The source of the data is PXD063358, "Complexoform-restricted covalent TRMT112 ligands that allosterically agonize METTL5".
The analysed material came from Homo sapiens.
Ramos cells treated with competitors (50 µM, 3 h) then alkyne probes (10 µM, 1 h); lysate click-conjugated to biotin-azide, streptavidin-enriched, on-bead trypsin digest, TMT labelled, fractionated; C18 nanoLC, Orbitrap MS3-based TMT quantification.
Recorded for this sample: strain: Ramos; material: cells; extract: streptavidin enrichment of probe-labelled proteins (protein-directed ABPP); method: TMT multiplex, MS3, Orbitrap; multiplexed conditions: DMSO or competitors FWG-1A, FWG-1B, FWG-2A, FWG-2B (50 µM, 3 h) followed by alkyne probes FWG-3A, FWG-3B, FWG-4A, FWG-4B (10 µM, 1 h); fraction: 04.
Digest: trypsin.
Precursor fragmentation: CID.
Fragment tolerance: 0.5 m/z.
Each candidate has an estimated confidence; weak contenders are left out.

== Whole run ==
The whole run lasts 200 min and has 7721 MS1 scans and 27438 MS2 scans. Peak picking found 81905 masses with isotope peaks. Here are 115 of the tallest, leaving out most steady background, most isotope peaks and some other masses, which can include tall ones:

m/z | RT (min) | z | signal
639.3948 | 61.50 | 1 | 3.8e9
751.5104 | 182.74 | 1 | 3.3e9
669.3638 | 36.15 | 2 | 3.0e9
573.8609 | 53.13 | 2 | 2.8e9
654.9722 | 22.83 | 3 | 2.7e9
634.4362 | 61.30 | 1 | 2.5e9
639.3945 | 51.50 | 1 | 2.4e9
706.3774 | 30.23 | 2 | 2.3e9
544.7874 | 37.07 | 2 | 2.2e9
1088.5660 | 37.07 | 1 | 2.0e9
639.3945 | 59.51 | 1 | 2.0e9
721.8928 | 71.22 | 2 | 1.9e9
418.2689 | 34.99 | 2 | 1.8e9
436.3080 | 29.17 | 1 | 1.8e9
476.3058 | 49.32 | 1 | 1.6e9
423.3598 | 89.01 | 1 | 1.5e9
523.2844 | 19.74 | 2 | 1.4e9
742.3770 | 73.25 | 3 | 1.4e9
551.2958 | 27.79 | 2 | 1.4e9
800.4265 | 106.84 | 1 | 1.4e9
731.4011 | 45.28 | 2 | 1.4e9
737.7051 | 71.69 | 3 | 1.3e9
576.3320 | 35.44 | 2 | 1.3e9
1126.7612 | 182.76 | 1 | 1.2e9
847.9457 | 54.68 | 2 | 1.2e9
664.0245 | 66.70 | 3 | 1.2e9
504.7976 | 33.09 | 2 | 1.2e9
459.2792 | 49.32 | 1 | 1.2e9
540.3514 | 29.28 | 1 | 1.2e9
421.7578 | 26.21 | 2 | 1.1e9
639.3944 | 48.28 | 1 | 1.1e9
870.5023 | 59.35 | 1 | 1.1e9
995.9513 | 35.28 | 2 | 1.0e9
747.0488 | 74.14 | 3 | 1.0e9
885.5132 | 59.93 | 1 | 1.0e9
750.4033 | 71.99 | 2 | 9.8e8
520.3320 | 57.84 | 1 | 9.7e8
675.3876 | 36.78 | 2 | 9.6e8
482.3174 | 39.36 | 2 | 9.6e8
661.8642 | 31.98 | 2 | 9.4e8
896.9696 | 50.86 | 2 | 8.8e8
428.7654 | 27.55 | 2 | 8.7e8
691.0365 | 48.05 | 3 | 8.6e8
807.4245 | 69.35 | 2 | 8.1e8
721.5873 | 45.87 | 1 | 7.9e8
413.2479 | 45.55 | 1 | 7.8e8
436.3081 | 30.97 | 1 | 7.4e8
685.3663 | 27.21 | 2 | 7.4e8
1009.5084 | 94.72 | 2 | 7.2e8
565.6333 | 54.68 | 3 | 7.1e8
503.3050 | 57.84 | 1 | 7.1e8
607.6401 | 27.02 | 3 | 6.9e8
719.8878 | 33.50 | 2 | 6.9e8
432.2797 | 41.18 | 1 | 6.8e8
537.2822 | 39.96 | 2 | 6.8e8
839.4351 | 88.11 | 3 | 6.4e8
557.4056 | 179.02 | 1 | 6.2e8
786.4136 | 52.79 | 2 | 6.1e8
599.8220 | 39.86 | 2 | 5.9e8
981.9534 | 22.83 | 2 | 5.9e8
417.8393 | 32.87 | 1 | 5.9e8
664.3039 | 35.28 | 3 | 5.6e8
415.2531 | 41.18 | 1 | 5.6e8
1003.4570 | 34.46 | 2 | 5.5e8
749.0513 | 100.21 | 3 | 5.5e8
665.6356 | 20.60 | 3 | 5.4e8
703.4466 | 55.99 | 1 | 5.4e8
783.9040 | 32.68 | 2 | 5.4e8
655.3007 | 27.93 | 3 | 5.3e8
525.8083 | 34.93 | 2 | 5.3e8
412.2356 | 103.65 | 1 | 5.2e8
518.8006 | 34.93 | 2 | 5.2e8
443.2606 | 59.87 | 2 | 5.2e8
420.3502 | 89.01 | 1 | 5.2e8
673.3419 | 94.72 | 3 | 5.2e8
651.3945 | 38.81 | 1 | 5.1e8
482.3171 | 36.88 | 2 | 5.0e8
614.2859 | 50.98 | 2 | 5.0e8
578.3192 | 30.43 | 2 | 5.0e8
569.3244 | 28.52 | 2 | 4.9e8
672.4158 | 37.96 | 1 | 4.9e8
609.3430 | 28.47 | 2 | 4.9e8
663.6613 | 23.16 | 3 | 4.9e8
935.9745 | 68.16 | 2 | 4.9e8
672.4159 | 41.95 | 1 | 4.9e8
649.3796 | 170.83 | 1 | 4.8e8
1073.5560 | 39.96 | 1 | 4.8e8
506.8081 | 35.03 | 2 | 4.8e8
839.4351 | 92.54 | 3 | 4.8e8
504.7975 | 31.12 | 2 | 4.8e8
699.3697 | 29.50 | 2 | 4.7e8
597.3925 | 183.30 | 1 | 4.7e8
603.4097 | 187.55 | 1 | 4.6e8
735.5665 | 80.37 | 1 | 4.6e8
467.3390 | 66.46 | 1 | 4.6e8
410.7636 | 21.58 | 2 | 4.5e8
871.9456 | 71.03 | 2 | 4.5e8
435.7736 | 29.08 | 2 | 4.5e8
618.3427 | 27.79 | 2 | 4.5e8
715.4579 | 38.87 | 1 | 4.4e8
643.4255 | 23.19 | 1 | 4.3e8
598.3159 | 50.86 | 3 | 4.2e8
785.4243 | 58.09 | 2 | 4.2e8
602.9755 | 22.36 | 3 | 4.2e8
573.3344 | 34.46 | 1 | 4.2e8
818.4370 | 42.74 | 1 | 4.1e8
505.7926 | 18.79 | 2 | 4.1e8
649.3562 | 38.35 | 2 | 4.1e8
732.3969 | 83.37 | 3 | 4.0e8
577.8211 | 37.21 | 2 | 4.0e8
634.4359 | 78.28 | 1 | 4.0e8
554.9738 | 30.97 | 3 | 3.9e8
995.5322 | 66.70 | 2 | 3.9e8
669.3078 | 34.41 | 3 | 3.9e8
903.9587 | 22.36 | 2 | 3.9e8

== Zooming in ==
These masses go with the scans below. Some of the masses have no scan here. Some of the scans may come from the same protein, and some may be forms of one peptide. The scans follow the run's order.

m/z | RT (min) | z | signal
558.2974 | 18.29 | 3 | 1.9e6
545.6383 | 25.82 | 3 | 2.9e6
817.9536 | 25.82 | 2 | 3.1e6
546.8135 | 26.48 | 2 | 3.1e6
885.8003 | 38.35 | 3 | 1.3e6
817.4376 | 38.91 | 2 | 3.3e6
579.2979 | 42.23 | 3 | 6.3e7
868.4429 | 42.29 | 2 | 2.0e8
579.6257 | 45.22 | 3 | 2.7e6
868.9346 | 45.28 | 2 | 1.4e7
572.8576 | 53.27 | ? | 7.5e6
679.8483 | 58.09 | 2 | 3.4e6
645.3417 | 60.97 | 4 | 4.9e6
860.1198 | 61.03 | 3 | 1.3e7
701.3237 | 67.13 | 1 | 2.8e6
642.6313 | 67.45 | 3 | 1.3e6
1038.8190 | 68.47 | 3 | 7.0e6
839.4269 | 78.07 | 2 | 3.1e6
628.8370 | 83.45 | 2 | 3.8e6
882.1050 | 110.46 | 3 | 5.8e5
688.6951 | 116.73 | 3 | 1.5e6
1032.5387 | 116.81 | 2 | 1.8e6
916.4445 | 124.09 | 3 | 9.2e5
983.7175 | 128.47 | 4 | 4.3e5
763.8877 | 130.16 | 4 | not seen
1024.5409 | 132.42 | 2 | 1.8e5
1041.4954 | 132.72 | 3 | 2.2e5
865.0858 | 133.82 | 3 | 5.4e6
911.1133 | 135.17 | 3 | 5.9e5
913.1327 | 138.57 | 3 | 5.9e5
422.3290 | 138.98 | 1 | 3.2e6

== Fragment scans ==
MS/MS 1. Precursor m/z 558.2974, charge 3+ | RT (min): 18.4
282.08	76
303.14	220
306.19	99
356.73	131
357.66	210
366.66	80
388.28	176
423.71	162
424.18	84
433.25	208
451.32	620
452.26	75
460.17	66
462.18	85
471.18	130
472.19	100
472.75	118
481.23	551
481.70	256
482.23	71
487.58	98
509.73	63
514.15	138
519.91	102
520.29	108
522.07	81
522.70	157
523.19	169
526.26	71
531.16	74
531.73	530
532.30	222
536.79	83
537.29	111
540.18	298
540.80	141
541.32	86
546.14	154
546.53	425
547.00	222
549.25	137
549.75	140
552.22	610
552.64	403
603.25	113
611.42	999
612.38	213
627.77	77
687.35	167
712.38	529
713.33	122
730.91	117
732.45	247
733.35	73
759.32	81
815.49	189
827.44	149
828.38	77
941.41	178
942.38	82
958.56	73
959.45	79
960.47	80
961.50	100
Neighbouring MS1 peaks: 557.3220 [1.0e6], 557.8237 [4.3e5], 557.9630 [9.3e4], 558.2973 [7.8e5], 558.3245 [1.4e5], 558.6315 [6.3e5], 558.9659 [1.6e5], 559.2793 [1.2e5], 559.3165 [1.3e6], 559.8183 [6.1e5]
Proposed peptide: DPSK[TMTpro]NDTC[Carbamidomethyl]K[TMTpro]
How sure: confident
Protein: Cytochrome b5 type B (CYB5B, O43169)
Ions assigned: y2 (611.42); y1 (451.32); p-H2O 3+ (552.22); b6 2+ (481.23); b7 2+ (531.73); y3 (712.38); b4 (732.45); y2 M+1 (612.38); y5 (941.41); y6 2+ (687.35); b5 2+ (423.71); y4 (827.44); y3 2+ (356.73); y5 2+ (471.18); y3 M+1 (713.33); y7 2+ (730.91); b6 (961.50); y2 2+ (306.19); y5 M+1 (942.38); b4 2+ (366.66); y4 M+1 (828.38); b3-H2O (282.08); y1 M+1 (452.26); b4 M+1 (733.35)

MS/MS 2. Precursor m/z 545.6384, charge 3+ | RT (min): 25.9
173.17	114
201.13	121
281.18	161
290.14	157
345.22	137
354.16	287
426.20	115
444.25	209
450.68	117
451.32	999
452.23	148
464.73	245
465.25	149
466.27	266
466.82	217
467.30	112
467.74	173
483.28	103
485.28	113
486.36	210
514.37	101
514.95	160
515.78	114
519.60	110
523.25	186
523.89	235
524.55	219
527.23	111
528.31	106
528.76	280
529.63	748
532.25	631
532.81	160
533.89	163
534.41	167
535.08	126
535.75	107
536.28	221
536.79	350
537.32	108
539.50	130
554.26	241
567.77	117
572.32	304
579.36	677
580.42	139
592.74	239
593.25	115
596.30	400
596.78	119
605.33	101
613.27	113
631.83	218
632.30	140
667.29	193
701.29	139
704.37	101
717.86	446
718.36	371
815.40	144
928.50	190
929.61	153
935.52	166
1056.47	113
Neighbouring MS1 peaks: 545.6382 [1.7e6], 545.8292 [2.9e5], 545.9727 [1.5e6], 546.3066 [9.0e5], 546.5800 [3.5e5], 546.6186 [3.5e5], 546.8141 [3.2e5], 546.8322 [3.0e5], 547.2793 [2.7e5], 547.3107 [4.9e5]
Proposed peptide: TVTAAGAENIQQK[TMTpro]
How sure: confident
Protein: Sister chromatid cohesion protein PDS5 homolog A (PDS5A, Q29RF7)
Ions assigned: y1 (451.32); y2 (579.36); y6 2+ (532.25); y11 2+ (717.86); y8 2+ (596.30); b7 (572.32); b11 2+ (528.76); b10 2+ (464.73); b7-H2O (554.26); b12 2+ (592.74); y9 2+ (631.83); b5 (444.25); y10 2+ (667.29); b10 (928.50); y1 M+1 (452.23); b9 (815.40); b8 (701.29); y2 M+1 (580.42); b2 (201.13); y7 2+ (567.77); b5-H2O (426.20); a2 (173.17); b11 (1056.47); b6-H2O (483.28)

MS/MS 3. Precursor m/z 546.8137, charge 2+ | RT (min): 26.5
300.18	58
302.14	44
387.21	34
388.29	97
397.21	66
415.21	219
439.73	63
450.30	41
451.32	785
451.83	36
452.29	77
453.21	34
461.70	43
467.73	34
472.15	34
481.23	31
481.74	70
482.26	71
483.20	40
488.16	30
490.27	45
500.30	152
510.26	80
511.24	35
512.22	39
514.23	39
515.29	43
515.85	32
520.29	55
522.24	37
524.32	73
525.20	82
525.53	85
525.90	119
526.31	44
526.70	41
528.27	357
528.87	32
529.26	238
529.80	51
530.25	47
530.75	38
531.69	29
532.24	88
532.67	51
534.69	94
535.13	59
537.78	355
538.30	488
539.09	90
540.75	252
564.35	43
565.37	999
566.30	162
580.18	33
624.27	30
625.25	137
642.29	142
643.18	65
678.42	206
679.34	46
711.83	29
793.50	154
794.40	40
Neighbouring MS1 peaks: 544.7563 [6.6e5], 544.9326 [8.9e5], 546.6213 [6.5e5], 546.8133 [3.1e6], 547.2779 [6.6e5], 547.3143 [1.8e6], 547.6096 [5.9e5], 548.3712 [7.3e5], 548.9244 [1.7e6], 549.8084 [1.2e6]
Proposed peptide: LGEDLNK[TMTpro]
How sure: confident
Protein: Cytoplasmic dynein 1 heavy chain 1 (DYNC1H1, Q14204)
Ions assigned: y2 (565.37); y1 (451.32); p-H2O 2+ (538.30); b5 (528.27); b4 (415.21); y3 (678.42); y2 M+1 (566.30); y4 (793.50); a5 (500.30); b6 (642.29); b6-NH3 (625.25); b5-H2O (510.26); b6 M+1 (643.18); b3 (300.18); y3 M+1 (679.34); y4 M+1 (794.40); b5-H2O M+1 (511.24); b6-H2O (624.27)

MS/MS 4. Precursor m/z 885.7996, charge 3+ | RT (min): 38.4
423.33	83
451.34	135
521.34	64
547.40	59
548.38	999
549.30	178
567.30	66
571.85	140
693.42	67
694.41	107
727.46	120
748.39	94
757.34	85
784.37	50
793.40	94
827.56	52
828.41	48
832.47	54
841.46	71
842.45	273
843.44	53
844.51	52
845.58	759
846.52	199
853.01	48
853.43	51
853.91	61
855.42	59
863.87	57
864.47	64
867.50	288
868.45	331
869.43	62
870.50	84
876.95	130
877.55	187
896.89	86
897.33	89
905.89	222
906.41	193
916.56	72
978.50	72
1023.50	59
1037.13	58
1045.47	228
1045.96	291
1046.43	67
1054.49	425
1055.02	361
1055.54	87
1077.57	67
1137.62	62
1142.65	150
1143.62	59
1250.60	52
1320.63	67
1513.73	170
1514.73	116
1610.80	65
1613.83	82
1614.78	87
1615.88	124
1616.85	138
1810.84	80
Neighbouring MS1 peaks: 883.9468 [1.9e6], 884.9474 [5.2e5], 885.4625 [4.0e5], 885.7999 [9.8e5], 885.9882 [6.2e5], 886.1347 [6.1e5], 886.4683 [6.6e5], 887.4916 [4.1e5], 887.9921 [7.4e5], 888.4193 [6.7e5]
Proposed peptide: TATQRPEGTSLQQDPEAPTVPK[TMTpro]
How sure: confident
Protein: Endonuclease 8-like 1 (NEIL1, Q96FI4)
Ions assigned: y2 (548.38); y5 (845.58); b20 2+ (1054.49); b20-H2O 2+ or y7 (1045.47); b17 2+ (905.89); y5 M+1 (846.52); y2 M+1 (549.30); b14 or y11 (1513.73); y8 (1142.65); b11 2+ or y8 2+ (571.85); y1 (451.34); b17-H2O 2+ (896.89); b14 2+ or y11 2+ (757.34); b16 2+ (870.50); y5 2+ (423.33); b17 (1810.84); y6 (916.56); b8 (841.46); y10 2+ (693.42); b15 (1610.80); y8 M+1 (1143.62); y5-H2O (827.56); b7 (784.37)

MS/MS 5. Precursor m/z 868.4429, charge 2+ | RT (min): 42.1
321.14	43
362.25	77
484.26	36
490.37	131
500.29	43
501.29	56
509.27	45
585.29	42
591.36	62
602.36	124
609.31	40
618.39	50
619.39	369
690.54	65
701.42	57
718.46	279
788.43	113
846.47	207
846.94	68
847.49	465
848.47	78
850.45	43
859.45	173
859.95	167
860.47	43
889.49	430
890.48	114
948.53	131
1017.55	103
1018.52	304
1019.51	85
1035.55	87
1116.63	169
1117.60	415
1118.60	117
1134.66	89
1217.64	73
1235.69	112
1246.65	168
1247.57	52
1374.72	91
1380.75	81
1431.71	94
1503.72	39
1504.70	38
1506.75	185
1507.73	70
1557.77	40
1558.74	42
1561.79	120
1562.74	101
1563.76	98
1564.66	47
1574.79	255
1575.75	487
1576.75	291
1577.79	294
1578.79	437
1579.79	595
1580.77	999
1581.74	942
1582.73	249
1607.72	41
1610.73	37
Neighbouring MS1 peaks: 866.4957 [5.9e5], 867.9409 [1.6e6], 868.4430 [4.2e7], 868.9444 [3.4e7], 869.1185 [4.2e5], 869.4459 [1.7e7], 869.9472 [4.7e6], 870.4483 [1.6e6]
Proposed peptide: [TMTpro]-GQEVETSVTYYR
How sure: confident
Protein: Cytochrome b5 type B (CYB5B, O43169)
Ions assigned: b5 (847.49); y7 (889.49); y9 (1117.60); b3 (619.39); y8 (1018.52); b4 (718.46); p-H2O 2+ (859.45); b8-H2O (1116.63); y10 (1246.65); b6 (948.53); b2 (490.37); y4 or b3-NH3 (602.36); b11 (1561.79); y9 M+1 (1118.60); y7 M+1 (890.48); y6 (788.43); b9 (1235.69); b7-H2O (1017.55); b11 M+1 (1562.74); y11 (1374.72); b8 (1134.66); b7 (1035.55); y8 M+1 (1019.51); b10-H2O (1380.75); b5 M+1 (848.47); b1 (362.25); b9-H2O (1217.64); a4 (690.54); a3 (591.36); y3 (501.29); y10 M+1 (1247.57); y2-NH3 (321.14); y4-NH3 (585.29); y3-NH3 (484.26)

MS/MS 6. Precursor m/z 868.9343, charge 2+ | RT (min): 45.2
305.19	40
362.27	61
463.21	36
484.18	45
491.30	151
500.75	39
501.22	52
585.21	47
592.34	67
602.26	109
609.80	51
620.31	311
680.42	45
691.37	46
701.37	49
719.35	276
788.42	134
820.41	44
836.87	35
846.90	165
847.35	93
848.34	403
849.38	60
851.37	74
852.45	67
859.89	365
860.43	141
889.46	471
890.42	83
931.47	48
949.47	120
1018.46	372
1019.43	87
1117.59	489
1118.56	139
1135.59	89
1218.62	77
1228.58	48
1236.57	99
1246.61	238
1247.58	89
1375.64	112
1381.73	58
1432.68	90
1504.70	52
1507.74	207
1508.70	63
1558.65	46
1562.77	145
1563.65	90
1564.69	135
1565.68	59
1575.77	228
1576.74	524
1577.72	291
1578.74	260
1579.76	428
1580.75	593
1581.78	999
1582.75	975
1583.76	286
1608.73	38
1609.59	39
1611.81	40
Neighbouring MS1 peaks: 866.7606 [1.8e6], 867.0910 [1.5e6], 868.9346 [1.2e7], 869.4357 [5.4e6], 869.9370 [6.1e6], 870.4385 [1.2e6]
Against scan 5, this peptide measures about 0.98 Da heavier. Shared peaks include that scan's b1, y3, y6, y7, y8, y9 and y10.
Proposed peptide: [TMTpro]-GQ[Deamidated]EVETSVTYYR
How sure: confident
Protein: Cytochrome b5 type B (CYB5B, O43169)
Ions assigned: y9 (1117.59); y7 (889.46); b5 (848.34); y8 (1018.46); p-H2O 2+ (859.89); b3 (620.31); b4 (719.35); y10 (1246.61); b2 (491.30); b11 (1562.77); y6 (788.42); b6 (949.47); y11 (1375.64); y4 (602.26); b9 (1236.57); b11 M+1 (1563.65); b8 (1135.59); y10 M+1 (1247.58); y8 M+1 (1019.43); y7 M+1 (890.42); b9-H2O (1218.62); a3 (592.34); b1 (362.27); b5 M+1 (849.38); b10-H2O (1381.73); y3 (501.22); b6-H2O (931.47); y10-H2O (1228.58); y4-NH3 (585.21); a4 (691.37); y3-NH3 (484.18); a5 (820.41); y8-H2O 2+ (500.75); a2 (463.21)

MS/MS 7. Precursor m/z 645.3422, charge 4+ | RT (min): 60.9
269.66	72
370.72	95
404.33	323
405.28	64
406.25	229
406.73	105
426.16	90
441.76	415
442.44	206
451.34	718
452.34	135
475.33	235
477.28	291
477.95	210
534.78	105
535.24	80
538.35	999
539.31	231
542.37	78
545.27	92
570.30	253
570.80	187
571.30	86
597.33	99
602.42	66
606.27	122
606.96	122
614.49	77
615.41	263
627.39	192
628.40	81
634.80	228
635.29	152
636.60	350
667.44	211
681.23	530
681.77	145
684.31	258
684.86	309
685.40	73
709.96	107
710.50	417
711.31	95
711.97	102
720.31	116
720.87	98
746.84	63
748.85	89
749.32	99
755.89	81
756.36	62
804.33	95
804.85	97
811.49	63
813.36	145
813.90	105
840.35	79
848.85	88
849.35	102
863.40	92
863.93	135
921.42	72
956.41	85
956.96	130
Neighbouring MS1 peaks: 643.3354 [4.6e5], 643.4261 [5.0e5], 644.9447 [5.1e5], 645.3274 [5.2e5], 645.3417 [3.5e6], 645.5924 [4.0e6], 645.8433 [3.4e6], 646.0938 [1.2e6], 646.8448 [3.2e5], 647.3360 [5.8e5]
Proposed peptide: [TMTpro]-VAPAPAAADAEVEQTDAESK[TMTpro]
How sure: confident
Protein: A-kinase anchor protein 8 (AKAP8, O43823)
Ions assigned: y2 (538.35); y1 (451.34); b7 2+ (441.76); b1 (404.33); b12 2+ (684.86); a4 (615.41); b10 2+ (570.30); b2 (475.33); y2 M+1 (539.31); b11 2+ (634.80); y3 (667.44); y12 2+ or b14 2+ (813.36); b15 2+ (863.93); y1 M+1 (452.34); b17 2+ (956.96); b13 2+ (748.85); y13 2+ (848.85); y11 2+ (755.89); y2 2+ (269.66); b1 M+1 (405.28); b6 (811.49); y11-H2O 2+ (746.84)

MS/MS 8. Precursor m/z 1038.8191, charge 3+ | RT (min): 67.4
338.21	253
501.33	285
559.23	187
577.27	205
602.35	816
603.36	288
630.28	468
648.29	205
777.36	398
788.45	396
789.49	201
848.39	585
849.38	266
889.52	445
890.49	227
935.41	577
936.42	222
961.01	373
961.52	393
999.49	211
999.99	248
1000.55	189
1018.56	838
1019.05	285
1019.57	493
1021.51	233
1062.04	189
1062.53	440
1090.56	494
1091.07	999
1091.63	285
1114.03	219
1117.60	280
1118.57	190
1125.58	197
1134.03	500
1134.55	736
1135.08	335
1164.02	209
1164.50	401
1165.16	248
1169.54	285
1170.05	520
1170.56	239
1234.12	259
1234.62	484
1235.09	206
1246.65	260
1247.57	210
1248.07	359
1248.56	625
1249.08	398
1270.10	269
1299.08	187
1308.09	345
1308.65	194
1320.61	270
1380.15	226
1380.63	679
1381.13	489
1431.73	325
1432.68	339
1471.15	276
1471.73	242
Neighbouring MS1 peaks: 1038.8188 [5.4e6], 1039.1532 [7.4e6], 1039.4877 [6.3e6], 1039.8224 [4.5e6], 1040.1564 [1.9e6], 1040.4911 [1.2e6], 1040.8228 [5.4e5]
Relative to scan 5, this peptide measures about 1378.56 Da heavier. The peaks in common include that scan's y3, y6, y7, y8, y9 and y10.
Proposed peptide: [Acetyl]-SGSMATAEASGSDGK[TMTpro]GQEVETSVTYYR
How sure: confident
Protein: Cytochrome b5 type B (CYB5B, O43169)
Ions assigned: y8 (1018.56); y4 (602.35); y18 2+ (1134.55); b9 (848.39); b10 (935.41); y19 2+ (1170.05); y17 2+ (1090.56); b7-H2O (630.28); y7 (889.52); y16 2+ (1062.53); b21 2+ (1164.50); b8 (777.36); y6 (788.45); y14 2+ (961.01); b24 2+ (1308.09); y12 M+1 (1432.68); y12 (1431.73); y4 M+1 (603.36); y3 (501.33); y9 (1117.60); b26 2+ (1471.15); y22 2+ (1320.61); y21 2+ (1270.10); b9 M+1 (849.38); y10 (1246.65); y20 2+ (1234.12); y2 (338.21); y7 M+1 (890.49); b25-H2O 2+ (1380.15); b10 M+1 (936.42); b18 2+ (999.49); y10 M+1 (1247.57); b7 (648.29); b6 (577.27); y6 M+1 (789.49); y9 M+1 (1118.57); b6-H2O or y9 2+ (559.23)

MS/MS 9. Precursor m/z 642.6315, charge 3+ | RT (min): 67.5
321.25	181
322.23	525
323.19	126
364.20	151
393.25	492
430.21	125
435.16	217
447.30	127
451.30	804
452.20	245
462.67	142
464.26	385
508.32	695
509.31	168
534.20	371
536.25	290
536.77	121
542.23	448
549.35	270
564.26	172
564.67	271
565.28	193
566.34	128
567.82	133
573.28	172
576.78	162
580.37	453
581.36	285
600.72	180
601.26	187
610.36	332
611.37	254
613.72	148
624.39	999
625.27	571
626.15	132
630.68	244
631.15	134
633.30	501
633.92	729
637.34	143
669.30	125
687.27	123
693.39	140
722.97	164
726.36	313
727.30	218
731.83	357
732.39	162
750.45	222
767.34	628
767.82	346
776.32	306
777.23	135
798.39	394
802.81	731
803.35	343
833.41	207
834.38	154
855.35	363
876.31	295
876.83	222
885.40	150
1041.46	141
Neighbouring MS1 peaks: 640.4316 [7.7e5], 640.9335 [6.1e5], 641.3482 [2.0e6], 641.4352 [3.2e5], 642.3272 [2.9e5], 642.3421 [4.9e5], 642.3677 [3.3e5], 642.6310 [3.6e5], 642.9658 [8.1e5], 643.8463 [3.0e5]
Proposed peptide: [TMTpro]-GYGSESGEEDFAAFR
How sure: confident
Protein: Endonuclease 8-like 1 (NEIL1, Q96FI4)
Ions assigned: b13 2+ (802.81); b12 2+ (767.34); y2 (322.23); y3 (393.25); b5 (798.39); y4 (464.26); y7 (855.35); b11 2+ (731.83); y6 (726.36); b14 2+ (876.31); b8 2+ (536.25); y10 2+ (564.67); y5 (611.37); b9 2+ (601.26); b11-H2O 2+ (722.97); b6 (885.40); b7-H2O 2+ (462.67); y9 (1041.46); b4 (669.30)

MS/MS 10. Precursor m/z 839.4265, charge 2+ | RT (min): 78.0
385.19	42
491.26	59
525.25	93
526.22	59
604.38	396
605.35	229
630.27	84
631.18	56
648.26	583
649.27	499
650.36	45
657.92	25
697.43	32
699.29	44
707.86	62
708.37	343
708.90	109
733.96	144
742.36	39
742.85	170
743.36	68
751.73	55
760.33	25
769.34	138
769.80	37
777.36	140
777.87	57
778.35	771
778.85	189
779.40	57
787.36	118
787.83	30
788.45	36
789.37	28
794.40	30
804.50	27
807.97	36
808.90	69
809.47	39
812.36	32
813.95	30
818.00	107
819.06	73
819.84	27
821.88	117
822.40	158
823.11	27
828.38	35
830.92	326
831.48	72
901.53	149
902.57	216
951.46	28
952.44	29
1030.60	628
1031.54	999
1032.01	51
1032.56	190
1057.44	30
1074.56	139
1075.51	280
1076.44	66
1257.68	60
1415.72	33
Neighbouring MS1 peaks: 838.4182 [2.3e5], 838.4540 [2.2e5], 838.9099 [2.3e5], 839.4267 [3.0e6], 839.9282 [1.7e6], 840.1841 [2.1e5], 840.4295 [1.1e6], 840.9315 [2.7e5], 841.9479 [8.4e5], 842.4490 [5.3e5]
Proposed peptide: [TMTpro]-ADIPSLEPEGTSAS
How sure: fairly confident
Protein: Endonuclease 8-like 1 (NEIL1, Q96FI4)
Ions assigned: b7 (1030.60); y7 (648.26); b3 (604.38); p-H2O 2+ (830.92); b6 (901.53); y8 (777.36); y11 (1074.56); y7-H2O (630.27); b2 (491.26); b5 (788.45)

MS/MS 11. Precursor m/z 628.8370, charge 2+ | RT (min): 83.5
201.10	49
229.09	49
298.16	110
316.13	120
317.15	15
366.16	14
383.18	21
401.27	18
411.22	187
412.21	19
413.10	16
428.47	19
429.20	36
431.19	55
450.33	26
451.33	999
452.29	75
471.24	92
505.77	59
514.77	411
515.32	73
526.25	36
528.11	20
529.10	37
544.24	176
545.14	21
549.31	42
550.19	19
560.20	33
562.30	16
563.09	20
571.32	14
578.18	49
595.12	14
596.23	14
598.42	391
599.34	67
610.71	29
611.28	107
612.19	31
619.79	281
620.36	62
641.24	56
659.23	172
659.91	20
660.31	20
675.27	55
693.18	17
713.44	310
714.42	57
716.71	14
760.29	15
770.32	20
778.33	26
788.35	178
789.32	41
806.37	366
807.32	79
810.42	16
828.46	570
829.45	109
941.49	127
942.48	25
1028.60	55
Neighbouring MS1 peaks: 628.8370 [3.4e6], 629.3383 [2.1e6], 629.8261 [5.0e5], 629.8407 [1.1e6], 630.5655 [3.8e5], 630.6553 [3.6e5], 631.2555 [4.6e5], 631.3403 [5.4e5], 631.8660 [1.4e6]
Proposed peptide: DLSLDDFK[TMTpro]
How sure: confident
Protein: Thioredoxin-dependent peroxide reductase, mitochondrial (PRDX3, P30048)
Ions assigned: y1 (451.33); y4 (828.46); y6 2+ (514.77); y2 (598.42); b7 (806.37); y3 (713.44); p-H2O 2+ (619.79); b4-H2O (411.22); b7-H2O (788.35); b5 (544.24); b6 (659.23); y5 (941.49); b3 (316.13); b3-H2O (298.16); y4 M+1 (829.45); y5 2+ (471.24); b7 M+1 (807.32); y1 M+1 (452.29); y2 M+1 (599.34); y3 M+1 (714.42); b6-H2O (641.24); y6 (1028.60); a2 (201.10); b2 (229.09); b7-H2O M+1 (789.32); b4 (429.20); b5-H2O (526.25); a7 (778.33); y5 M+1 (942.48); b5 M+1 (545.14); b4-H2O M+1 (412.21)

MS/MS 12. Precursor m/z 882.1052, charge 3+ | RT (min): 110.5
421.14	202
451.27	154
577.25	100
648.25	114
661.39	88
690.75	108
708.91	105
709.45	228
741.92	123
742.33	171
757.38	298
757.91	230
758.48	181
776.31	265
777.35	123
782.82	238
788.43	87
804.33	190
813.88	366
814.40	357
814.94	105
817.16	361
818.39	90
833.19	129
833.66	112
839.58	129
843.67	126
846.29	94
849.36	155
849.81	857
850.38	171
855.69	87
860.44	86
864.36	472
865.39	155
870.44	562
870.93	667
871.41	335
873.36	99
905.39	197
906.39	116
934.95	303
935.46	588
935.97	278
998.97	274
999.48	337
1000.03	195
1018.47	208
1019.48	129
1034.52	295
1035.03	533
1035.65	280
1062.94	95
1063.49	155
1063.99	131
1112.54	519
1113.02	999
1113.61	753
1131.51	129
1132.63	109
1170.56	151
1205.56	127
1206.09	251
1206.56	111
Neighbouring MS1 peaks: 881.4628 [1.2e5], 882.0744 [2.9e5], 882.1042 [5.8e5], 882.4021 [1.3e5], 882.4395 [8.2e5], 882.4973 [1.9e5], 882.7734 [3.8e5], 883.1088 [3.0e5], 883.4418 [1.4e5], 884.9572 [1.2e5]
Proposed peptide: [TMTpro]-FLNEHPGGEEVLLEQAGVDASE
How sure: fairly confident
Protein: Cytochrome b5 type B (CYB5B, O43169)
Ions assigned: b18 2+ (1113.02); b13 2+ (870.93); b14 2+ (935.46); b16 2+ (1035.03); b12 2+ (813.88); b15 2+ (999.48); b11 2+ (757.38); y8 (776.31); y10 (1018.47); y4 (421.14); y9 (905.39); y11 (1131.51); y10 M+1 (1019.48); b20 2+ (1205.56); y8 M+1 (777.35); y9 M+1 (906.39); y7 (648.25); y11 M+1 (1132.63); y6 (577.25); b3-H2O (661.39)

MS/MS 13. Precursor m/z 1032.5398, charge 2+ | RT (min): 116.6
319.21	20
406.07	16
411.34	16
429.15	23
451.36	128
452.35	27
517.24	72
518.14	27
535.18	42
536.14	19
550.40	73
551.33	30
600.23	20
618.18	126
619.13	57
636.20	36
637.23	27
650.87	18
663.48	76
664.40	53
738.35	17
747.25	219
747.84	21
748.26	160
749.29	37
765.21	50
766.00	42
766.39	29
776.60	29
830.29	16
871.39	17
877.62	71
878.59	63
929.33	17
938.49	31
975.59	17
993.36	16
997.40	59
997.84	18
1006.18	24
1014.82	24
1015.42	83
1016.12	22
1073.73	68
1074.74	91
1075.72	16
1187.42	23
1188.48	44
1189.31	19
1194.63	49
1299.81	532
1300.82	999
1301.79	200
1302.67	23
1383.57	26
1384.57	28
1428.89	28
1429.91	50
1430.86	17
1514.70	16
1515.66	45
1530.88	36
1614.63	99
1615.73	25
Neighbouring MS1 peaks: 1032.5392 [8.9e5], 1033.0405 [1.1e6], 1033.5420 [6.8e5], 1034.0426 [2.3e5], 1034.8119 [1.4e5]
Proposed peptide: [Acetyl]-M[Oxidation]ESETEPEPVTLLVK[TMTpro]
How sure: confident
Protein: Homocysteine-responsive endoplasmic reticulum-resident ubiquitin-like domain member 1 protein (HERPUD1, Q15011)
Ions assigned: y9 (1299.81); b6-H2O (747.25); y1 (451.36); b5-H2O (618.18); y3 (663.48); y2 (550.40); b4-H2O (517.24); y5 (877.62); y7 (1073.73); b5-H2O M+1 (619.13); b6 (765.21); b4 (535.18); b5 (636.20); y2 M+1 (551.33); y4 (776.60); b12-NH3 (1384.57); y10 (1428.89); y1 M+1 (452.35); b12-H2O (1383.57); b10 (1187.42); b2 (319.21); b4 M+1 (536.14); b13 (1514.70)

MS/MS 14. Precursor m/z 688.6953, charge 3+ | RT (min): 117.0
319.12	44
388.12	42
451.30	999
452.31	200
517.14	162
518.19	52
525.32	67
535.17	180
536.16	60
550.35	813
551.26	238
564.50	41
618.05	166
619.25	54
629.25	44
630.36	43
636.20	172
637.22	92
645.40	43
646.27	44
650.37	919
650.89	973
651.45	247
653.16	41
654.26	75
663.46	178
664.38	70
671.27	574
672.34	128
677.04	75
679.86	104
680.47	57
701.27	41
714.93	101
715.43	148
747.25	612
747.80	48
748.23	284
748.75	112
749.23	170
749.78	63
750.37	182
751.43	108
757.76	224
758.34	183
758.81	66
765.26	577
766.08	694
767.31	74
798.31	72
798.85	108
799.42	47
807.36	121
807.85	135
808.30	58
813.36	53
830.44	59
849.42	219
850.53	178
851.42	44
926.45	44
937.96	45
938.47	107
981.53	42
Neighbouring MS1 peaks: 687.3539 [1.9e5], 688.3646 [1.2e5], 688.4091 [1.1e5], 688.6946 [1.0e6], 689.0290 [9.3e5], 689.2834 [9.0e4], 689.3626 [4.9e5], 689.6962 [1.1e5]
The same neutral mass as scan 13, at another charge and at about the same time. The peaks in common include that scan's b2, b4, b5, b6, y1, y2 and y3.
Proposed peptide: [Acetyl]-M[Oxidation]ESETEPEPVTLLVK[TMTpro]
How sure: confident
Protein: Homocysteine-responsive endoplasmic reticulum-resident ubiquitin-like domain member 1 protein (HERPUD1, Q15011)
Ions assigned: y1 (451.30); y9 2+ (650.89); y2 (550.35); b6-H2O (747.25); b6 (765.26); y2 M+1 (551.26); b13 2+ (757.76); y1 M+1 (452.31); b4 (535.17); y3 (663.46); b5 (636.20); b4-H2O (517.14); y10 2+ (715.43); b14 2+ (807.85); y14 2+ (938.47); b5 M+1 (637.22); y3 M+1 (664.38); b4 M+1 (536.16); b4-H2O M+1 (518.19); b2 (319.12); b3-H2O (388.12); b12 2+ (701.27)

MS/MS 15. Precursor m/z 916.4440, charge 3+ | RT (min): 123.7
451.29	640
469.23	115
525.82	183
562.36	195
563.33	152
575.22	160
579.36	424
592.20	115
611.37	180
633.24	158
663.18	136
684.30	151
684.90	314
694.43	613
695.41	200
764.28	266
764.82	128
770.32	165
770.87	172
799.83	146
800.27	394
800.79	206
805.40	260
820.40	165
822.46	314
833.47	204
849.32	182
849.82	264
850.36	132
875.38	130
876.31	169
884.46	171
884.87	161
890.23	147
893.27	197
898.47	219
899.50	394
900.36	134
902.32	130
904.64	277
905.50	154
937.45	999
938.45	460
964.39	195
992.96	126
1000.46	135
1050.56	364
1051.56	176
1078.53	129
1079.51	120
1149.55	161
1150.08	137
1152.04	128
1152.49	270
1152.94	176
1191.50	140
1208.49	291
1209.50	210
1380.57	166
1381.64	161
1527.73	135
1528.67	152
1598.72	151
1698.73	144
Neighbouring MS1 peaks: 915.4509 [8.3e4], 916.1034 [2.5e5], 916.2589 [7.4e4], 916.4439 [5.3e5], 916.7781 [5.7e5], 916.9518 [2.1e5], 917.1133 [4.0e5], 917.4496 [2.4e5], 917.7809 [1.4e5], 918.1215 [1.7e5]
Proposed peptide: DDTIM[Oxidation]ATESEVTAFAVLDQDQK[TMTpro]
How sure: confident
Protein: Adenosine kinase (ADK, P55263)
Ions assigned: y5 (937.45); y1 (451.29); y3 (694.43); y5 M+1 (938.45); y2 (579.36); b15 2+ (800.27); y6 (1050.56); y4 (822.46); b11 (1208.49); y18 2+ (1152.49); b7 (764.28); b16 2+ (849.82); y4-NH3 (805.40); b11 M+1 (1209.50); y3 M+1 (695.41); b8 (893.27); y2-NH3 (562.36); y6 2+ (525.82); y6 M+1 (1051.56); y11 2+ (770.87); y13 2+ (884.46); b13 (1380.57); y12 2+ (820.40); b13 M+1 (1381.64); y7 (1149.55); y7 2+ or b5-NH3 (575.22); b14 M+1 (1528.67); b15 (1598.72); b6 (663.18); b14 (1527.73); b8-H2O or y13-H2O 2+ (875.38); y17 2+ (1078.53); b14 2+ (764.82); y15 2+ (992.96); y5 2+ (469.23); b5 (592.20)

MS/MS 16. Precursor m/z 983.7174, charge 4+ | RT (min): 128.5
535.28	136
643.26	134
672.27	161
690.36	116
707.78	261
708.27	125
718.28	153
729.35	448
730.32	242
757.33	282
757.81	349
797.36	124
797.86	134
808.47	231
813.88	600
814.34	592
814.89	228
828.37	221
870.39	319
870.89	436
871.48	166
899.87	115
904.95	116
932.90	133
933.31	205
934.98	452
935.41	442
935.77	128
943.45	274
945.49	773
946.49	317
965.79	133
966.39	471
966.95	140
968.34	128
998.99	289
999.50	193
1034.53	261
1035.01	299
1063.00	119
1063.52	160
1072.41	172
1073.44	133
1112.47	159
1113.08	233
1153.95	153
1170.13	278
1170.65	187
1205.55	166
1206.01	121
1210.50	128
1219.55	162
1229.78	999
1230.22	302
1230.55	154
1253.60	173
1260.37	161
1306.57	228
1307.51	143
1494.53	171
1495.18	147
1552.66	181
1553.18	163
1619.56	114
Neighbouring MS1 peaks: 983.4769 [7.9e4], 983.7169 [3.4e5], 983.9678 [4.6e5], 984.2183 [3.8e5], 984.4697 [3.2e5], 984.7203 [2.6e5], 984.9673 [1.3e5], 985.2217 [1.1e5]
Relative to scan 12, this peptide measures about 1287.55 Da heavier. Shared peaks include scan 12's b11 2+, b12 2+, b13 2+, b14 2+, b15 2+, b18 2+ and b20 2+.
Proposed peptide: [TMTpro]-FLNEHPGGEEVLLEQAGVDASESFEDVGHSSDAR
How sure: confident
Protein: Cytochrome b5 type B (CYB5B, O43169)
Ions assigned: b32 3+ (1229.78); b5 (945.49); b12 2+ (813.88); b14 2+ (934.98); y7 (729.35); b13 2+ (870.89); b11 2+ (757.81); b5 M+1 (946.49); b15 2+ (998.99); b19 2+ (1170.13); y9 (943.45); b10 2+ (707.78); b16 2+ (1034.53); y7 M+1 (730.32); b18 2+ (1113.08); b4 (808.47); y12 (1306.57); y8 (828.37); b26 2+ (1552.66); b33 3+ (1253.60); y10 (1072.41); y29 2+ (1494.53); b20 2+ (1205.55); y11 (1219.55); y6 (672.27); b17 2+ (1063.52); y13 2+ (718.28); b25 2+ (1495.18); y12 M+1 (1307.51); y5 (535.28); b9 2+ (643.26); y18 2+ (932.90); y10 M+1 (1073.44); y19 2+ (968.34); y15 2+ (797.36)

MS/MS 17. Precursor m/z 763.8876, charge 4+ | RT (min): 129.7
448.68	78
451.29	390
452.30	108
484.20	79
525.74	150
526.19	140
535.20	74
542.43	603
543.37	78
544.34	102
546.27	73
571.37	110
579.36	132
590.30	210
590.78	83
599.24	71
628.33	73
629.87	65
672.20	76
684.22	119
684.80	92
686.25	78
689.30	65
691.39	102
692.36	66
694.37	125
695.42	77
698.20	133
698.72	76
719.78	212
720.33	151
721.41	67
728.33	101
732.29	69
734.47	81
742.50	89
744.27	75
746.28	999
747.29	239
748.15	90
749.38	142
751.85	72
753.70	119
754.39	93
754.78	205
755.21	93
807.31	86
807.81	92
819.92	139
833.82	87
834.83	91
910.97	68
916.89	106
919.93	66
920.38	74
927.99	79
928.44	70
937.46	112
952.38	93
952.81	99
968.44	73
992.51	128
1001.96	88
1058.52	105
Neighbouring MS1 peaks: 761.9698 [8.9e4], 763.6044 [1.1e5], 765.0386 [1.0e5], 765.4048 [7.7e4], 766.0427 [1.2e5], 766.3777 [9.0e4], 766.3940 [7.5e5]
Proposed peptide: [TMTpro]-DDTIM[Oxidation]ATESEVTAFAVLDQDQK[TMTpro] at M+1
How sure: confident
Protein: Adenosine kinase (ADK, P55263)
Ions assigned: y1 (451.29); b4 (749.38); y12 2+ (819.92); y2 (579.36); y15 2+ or b16-H2O 2+ (992.51); y3 (694.37); y5 (937.46); y1 M+1 (452.30); b14 2+ (916.89); b17 2+ (1058.52); b12 2+ (807.81); b16 2+ (1001.96); y14 2+ (927.99); b2 (535.20)

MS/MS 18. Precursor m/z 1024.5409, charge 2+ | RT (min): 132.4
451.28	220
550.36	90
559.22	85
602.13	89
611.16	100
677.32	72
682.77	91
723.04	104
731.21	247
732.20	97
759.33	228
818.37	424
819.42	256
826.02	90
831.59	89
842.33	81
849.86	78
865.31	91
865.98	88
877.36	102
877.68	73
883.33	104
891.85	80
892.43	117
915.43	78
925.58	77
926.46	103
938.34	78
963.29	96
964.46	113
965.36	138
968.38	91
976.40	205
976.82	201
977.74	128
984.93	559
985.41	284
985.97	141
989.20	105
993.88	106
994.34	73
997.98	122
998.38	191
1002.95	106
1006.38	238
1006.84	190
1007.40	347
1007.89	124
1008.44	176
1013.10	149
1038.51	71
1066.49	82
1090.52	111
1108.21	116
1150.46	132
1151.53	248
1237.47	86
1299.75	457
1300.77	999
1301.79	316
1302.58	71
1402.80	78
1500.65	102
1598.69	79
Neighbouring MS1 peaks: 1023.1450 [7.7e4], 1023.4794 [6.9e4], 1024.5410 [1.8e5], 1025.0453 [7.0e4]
Against scan 14, the neutral mass is about 16.00 Da lighter. Recurring here: that scan's y1, y2 and y14 2+.
Proposed peptide: [Acetyl]-MESETEPEPVTLLVK[TMTpro]
How sure: fairly confident
Protein: Homocysteine-responsive endoplasmic reticulum-resident ubiquitin-like domain member 1 protein (HERPUD1, Q15011)
Ions assigned: y9 (1299.75); b6-H2O (731.21); y1 (451.28); y6 (976.40); y5 (877.36); b6-H2O M+1 (732.20); y2 (550.36); b5-H2O or y8 2+ (602.13); y14 2+ (938.34)

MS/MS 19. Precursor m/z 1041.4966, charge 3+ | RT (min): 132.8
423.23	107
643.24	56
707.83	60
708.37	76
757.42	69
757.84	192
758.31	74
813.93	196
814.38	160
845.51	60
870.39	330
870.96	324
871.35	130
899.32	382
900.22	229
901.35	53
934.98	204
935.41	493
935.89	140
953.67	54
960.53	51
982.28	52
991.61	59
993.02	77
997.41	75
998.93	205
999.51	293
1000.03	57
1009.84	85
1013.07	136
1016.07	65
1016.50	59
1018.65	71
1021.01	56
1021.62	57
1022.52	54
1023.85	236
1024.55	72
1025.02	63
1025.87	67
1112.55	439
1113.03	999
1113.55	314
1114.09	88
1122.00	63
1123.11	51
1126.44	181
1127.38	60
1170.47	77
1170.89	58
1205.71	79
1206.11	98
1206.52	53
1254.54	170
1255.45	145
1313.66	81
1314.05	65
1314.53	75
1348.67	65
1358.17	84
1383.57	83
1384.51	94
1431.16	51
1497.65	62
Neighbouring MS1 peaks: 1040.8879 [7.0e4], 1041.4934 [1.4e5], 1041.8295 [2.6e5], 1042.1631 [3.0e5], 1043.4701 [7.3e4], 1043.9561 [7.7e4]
Against scan 12, this peptide measures about 478.17 Da heavier. Shared peaks include that scan's b11 2+, b12 2+, b14 2+, b15 2+ and b18 2+. Moved by the same mass: scan 12's y4 to 899.32 (y8 here), y7 to 1126.44 (y11 here), y8 to 1254.54 (y12 here), y9 to 1383.57 (y13 here).
Proposed peptide: [TMTpro]-FLNEHPGGEEVLLEQAGVDASESFED
How sure: fairly confident
Protein: Cytochrome b5 type B (CYB5B, O43169)
Ions assigned: b18 2+ (1113.03); b14 2+ (935.41); y8 (899.32); b13 2+ (870.39); b15 2+ (999.51); y8 M+1 (900.22); b12 2+ (813.93); b11 2+ (757.84); y11 (1126.44); y12 (1254.54); y12 M+1 (1255.45); b20 2+ (1206.11); y13 (1383.57); b22 2+ (1313.66); b6-H2O (1024.55); y11 M+1 (1127.38); b10 2+ (707.83)

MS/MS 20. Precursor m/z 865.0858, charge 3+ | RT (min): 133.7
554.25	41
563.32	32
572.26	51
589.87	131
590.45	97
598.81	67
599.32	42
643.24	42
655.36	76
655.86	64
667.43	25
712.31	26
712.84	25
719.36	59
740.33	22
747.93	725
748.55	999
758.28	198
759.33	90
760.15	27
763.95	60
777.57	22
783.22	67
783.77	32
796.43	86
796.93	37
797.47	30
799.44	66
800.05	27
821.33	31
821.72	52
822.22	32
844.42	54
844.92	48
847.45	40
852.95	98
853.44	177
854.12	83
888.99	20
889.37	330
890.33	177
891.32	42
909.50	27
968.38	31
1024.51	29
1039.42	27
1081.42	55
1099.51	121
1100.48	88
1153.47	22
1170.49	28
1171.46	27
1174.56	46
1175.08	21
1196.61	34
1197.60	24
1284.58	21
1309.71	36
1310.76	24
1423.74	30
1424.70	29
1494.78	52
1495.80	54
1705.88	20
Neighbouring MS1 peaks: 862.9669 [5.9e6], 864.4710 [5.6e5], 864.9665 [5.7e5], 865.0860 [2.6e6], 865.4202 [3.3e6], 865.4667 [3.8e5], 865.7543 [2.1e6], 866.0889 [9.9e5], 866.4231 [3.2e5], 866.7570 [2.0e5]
Proposed peptide: not identified

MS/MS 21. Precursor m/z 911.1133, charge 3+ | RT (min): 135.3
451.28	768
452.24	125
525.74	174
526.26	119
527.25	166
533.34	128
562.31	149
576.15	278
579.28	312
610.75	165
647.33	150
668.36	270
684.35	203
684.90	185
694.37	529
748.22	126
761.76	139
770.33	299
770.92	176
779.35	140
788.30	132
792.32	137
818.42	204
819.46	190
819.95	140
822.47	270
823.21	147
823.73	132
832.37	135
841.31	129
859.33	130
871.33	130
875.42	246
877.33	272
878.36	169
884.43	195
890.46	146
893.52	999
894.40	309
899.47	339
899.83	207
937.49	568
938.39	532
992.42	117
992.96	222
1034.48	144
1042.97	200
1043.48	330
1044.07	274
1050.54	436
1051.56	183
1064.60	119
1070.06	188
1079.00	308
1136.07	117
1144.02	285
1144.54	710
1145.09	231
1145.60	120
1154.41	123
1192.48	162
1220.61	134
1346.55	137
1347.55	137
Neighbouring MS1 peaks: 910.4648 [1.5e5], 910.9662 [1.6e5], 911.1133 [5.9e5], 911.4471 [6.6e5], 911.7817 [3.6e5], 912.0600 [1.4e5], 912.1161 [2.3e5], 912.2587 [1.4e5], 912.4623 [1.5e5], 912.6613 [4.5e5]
Compared with scan 15, the neutral mass is about 15.99 Da lighter. The peaks in common include that scan's y4, y5, y6, y6 2+, y12 2+, y13 2+, y15 2+ and y17 2+. Shifted by that mass, divided by the ion's charge: scan 15's b5 to 576.15, b7 to 748.22, b8 to 877.33, b11 to 1192.48, b15 2+ to 792.32.
Proposed peptide: DDTIMATESEVTAFAVLDQDQK[TMTpro]
How sure: confident
Protein: Adenosine kinase (ADK, P55263)
Ions assigned: y1 (451.28); y18 2+ (1144.54); y5 (937.49); y3 (694.37); y6 (1050.54); y16 2+ (1043.48); y2 (579.28); y17 2+ (1079.00); y11 2+ (770.33); b5 (576.15); b8 (877.33); y4 (822.47); y15 2+ (992.96); y9 2+ (684.35); y13 2+ (884.43); y6 M+1 (1051.56); y6 2+ (525.74); b8 M+1 (878.36); b11 (1192.48); b6 or b12 2+ (647.33); y2-NH3 (562.31); y12 2+ (819.95); b13-H2O (1346.55); b13-H2O M+1 (1347.55); b15 2+ (792.32); b16-H2O 2+ (832.37); y8 (1220.61); b8-H2O (859.33); b16 2+ (841.31); b7 (748.22); y1 M+1 (452.24)

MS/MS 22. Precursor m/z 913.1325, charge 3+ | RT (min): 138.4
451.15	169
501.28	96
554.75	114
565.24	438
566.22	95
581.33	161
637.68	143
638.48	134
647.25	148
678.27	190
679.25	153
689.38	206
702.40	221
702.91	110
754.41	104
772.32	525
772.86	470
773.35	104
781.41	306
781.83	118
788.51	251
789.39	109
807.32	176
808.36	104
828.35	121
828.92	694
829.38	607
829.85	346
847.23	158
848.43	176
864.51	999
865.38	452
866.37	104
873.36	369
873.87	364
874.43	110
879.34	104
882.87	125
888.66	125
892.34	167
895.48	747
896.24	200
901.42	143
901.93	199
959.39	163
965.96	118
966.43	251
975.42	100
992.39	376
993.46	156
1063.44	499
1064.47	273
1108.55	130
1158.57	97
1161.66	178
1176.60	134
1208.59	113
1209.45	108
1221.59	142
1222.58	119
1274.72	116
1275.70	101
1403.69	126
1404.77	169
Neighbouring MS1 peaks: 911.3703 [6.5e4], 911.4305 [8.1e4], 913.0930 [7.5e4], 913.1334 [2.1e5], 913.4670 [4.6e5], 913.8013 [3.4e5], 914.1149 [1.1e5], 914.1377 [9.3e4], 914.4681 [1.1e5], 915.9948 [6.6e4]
Proposed peptide: [TMTpro]-SLAIVDEELEGTLAQGELNEM[Oxidation]R
How sure: confident
Protein: Tonsoku-like protein (TONSL, Q96HA7)
Ions assigned: b14-H2O 2+ or y7 (864.51); b13-H2O 2+ (828.92); b12-H2O 2+ (772.32); y9 (1063.44); y4 (565.24); y8 (992.39); b14 2+ (873.36); b12 2+ (781.41); y9 M+1 (1064.47); b5 (788.51); b4 (689.38); y5 (678.27); b8 (1161.66); y6 (807.32); y3 (451.15); y8 M+1 (993.46); y10 (1176.60); b10 (1403.69); b16 2+ (965.96); b9 (1274.72); b20 2+ (1208.59); b5 M+1 (789.39); y6 M+1 (808.36); b9 M+1 (1275.70); y17 2+ or y8-NH3 (975.42); y10-H2O (1158.57); y4 M+1 (566.22)

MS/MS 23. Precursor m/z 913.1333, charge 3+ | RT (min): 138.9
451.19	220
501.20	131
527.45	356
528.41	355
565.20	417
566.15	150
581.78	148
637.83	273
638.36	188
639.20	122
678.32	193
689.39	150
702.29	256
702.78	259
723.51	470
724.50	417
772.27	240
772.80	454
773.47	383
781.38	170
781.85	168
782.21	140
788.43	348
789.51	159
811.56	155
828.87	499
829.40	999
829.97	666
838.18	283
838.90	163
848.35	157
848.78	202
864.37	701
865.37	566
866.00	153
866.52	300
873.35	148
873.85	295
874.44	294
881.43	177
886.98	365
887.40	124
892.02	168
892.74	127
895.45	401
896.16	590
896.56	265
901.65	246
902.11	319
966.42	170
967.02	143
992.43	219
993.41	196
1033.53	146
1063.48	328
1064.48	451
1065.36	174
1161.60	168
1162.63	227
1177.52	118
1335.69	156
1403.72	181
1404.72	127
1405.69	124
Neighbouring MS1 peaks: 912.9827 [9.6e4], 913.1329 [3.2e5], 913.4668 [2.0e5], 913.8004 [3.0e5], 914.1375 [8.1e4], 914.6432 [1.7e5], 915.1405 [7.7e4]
The same precursor as scan 22 and at about the same time. Recurring here: that scan's b10, b12 2+, b14 2+, y3, y4, y5, y8 and y9.
Proposed peptide: [TMTpro]-SLAIVDEELEGTLAQGELNEM[Oxidation]R
How sure: confident
Protein: Tonsoku-like protein (TONSL, Q96HA7)
Ions assigned: y7 (864.37); b13-H2O 2+ (828.87); y4 (565.20); b5 (788.43); y9 (1063.48); b14 2+ (873.85); b13 2+ (838.18); y3 (451.19); y8 (992.43); y5 (678.32); b10 (1403.72); b12 2+ (781.38); b16 2+ or y17-H2O 2+ (966.42); b8 (1161.60); b5 M+1 (789.51); b4 (689.39); y4 M+1 (566.15); b10 M+1 (1404.72)

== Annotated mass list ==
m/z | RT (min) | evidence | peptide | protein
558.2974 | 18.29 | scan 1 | DPSK[TMTpro]NDTC[Carbamidomethyl]K[TMTpro] | CYB5B
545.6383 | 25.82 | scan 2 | TVTAAGAENIQQK[TMTpro] | PDS5A
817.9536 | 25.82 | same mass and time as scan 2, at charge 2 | TVTAAGAENIQQK[TMTpro] | PDS5A
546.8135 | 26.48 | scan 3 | LGEDLNK[TMTpro] | DYNC1H1
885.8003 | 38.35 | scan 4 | TATQRPEGTSLQQDPEAPTVPK[TMTpro] | NEIL1
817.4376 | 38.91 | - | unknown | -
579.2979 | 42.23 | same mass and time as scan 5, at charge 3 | [TMTpro]-GQEVETSVTYYR | CYB5B
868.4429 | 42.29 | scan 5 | [TMTpro]-GQEVETSVTYYR | CYB5B
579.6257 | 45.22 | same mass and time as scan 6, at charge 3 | [TMTpro]-GQ[Deamidated]EVETSVTYYR | CYB5B
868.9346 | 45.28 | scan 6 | [TMTpro]-GQ[Deamidated]EVETSVTYYR | CYB5B
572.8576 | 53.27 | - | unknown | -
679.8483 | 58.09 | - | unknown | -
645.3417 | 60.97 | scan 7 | [TMTpro]-VAPAPAAADAEVEQTDAESK[TMTpro] | AKAP8
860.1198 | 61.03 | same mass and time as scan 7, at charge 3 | [TMTpro]-VAPAPAAADAEVEQTDAESK[TMTpro] | AKAP8
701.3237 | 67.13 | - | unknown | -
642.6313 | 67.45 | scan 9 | [TMTpro]-GYGSESGEEDFAAFR | NEIL1
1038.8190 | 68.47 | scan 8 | [Acetyl]-SGSMATAEASGSDGK[TMTpro]GQEVETSVTYYR | CYB5B
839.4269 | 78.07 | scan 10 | [TMTpro]-ADIPSLEPEGTSAS | NEIL1
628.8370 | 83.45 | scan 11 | DLSLDDFK[TMTpro] | PRDX3
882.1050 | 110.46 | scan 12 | [TMTpro]-FLNEHPGGEEVLLEQAGVDASE | CYB5B
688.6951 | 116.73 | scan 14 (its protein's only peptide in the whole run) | [Acetyl]-M[Oxidation]ESETEPEPVTLLVK[TMTpro] | HERPUD1 (rests on one peptide)
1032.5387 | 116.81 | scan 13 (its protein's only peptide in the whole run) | [Acetyl]-M[Oxidation]ESETEPEPVTLLVK[TMTpro] | HERPUD1 (rests on one peptide)
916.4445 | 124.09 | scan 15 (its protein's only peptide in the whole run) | DDTIM[Oxidation]ATESEVTAFAVLDQDQK[TMTpro] | ADK (rests on one peptide)
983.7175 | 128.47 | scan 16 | [TMTpro]-FLNEHPGGEEVLLEQAGVDASESFEDVGHSSDAR | CYB5B
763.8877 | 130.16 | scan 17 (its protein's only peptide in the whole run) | [TMTpro]-DDTIM[Oxidation]ATESEVTAFAVLDQDQK[TMTpro] at M+1 | ADK (rests on one peptide)
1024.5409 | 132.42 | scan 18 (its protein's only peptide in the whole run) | [Acetyl]-MESETEPEPVTLLVK[TMTpro] | HERPUD1 (rests on one peptide)
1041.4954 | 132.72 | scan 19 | [TMTpro]-FLNEHPGGEEVLLEQAGVDASESFED | CYB5B
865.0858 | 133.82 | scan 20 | unknown | -
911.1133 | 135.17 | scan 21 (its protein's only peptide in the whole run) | DDTIMATESEVTAFAVLDQDQK[TMTpro] | ADK (rests on one peptide)
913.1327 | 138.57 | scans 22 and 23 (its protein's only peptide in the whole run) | [TMTpro]-SLAIVDEELEGTLAQGELNEM[Oxidation]R | TONSL (rests on one peptide)
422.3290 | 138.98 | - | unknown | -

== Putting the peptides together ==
- Scans 1, 5, 6, 8, 12, 16 and 19: 6 peptides of Cytochrome b5 type B (CYB5B, O43169). These scans cover residues 2-28, 55-88 and 112-120 of its 150 residues.
- Scans 4, 9 and 10: 3 peptides of Endonuclease 8-like 1 (NEIL1, Q96FI4). These scans cover residues 243-257, 335-356 and 377-390 of its 390 residues.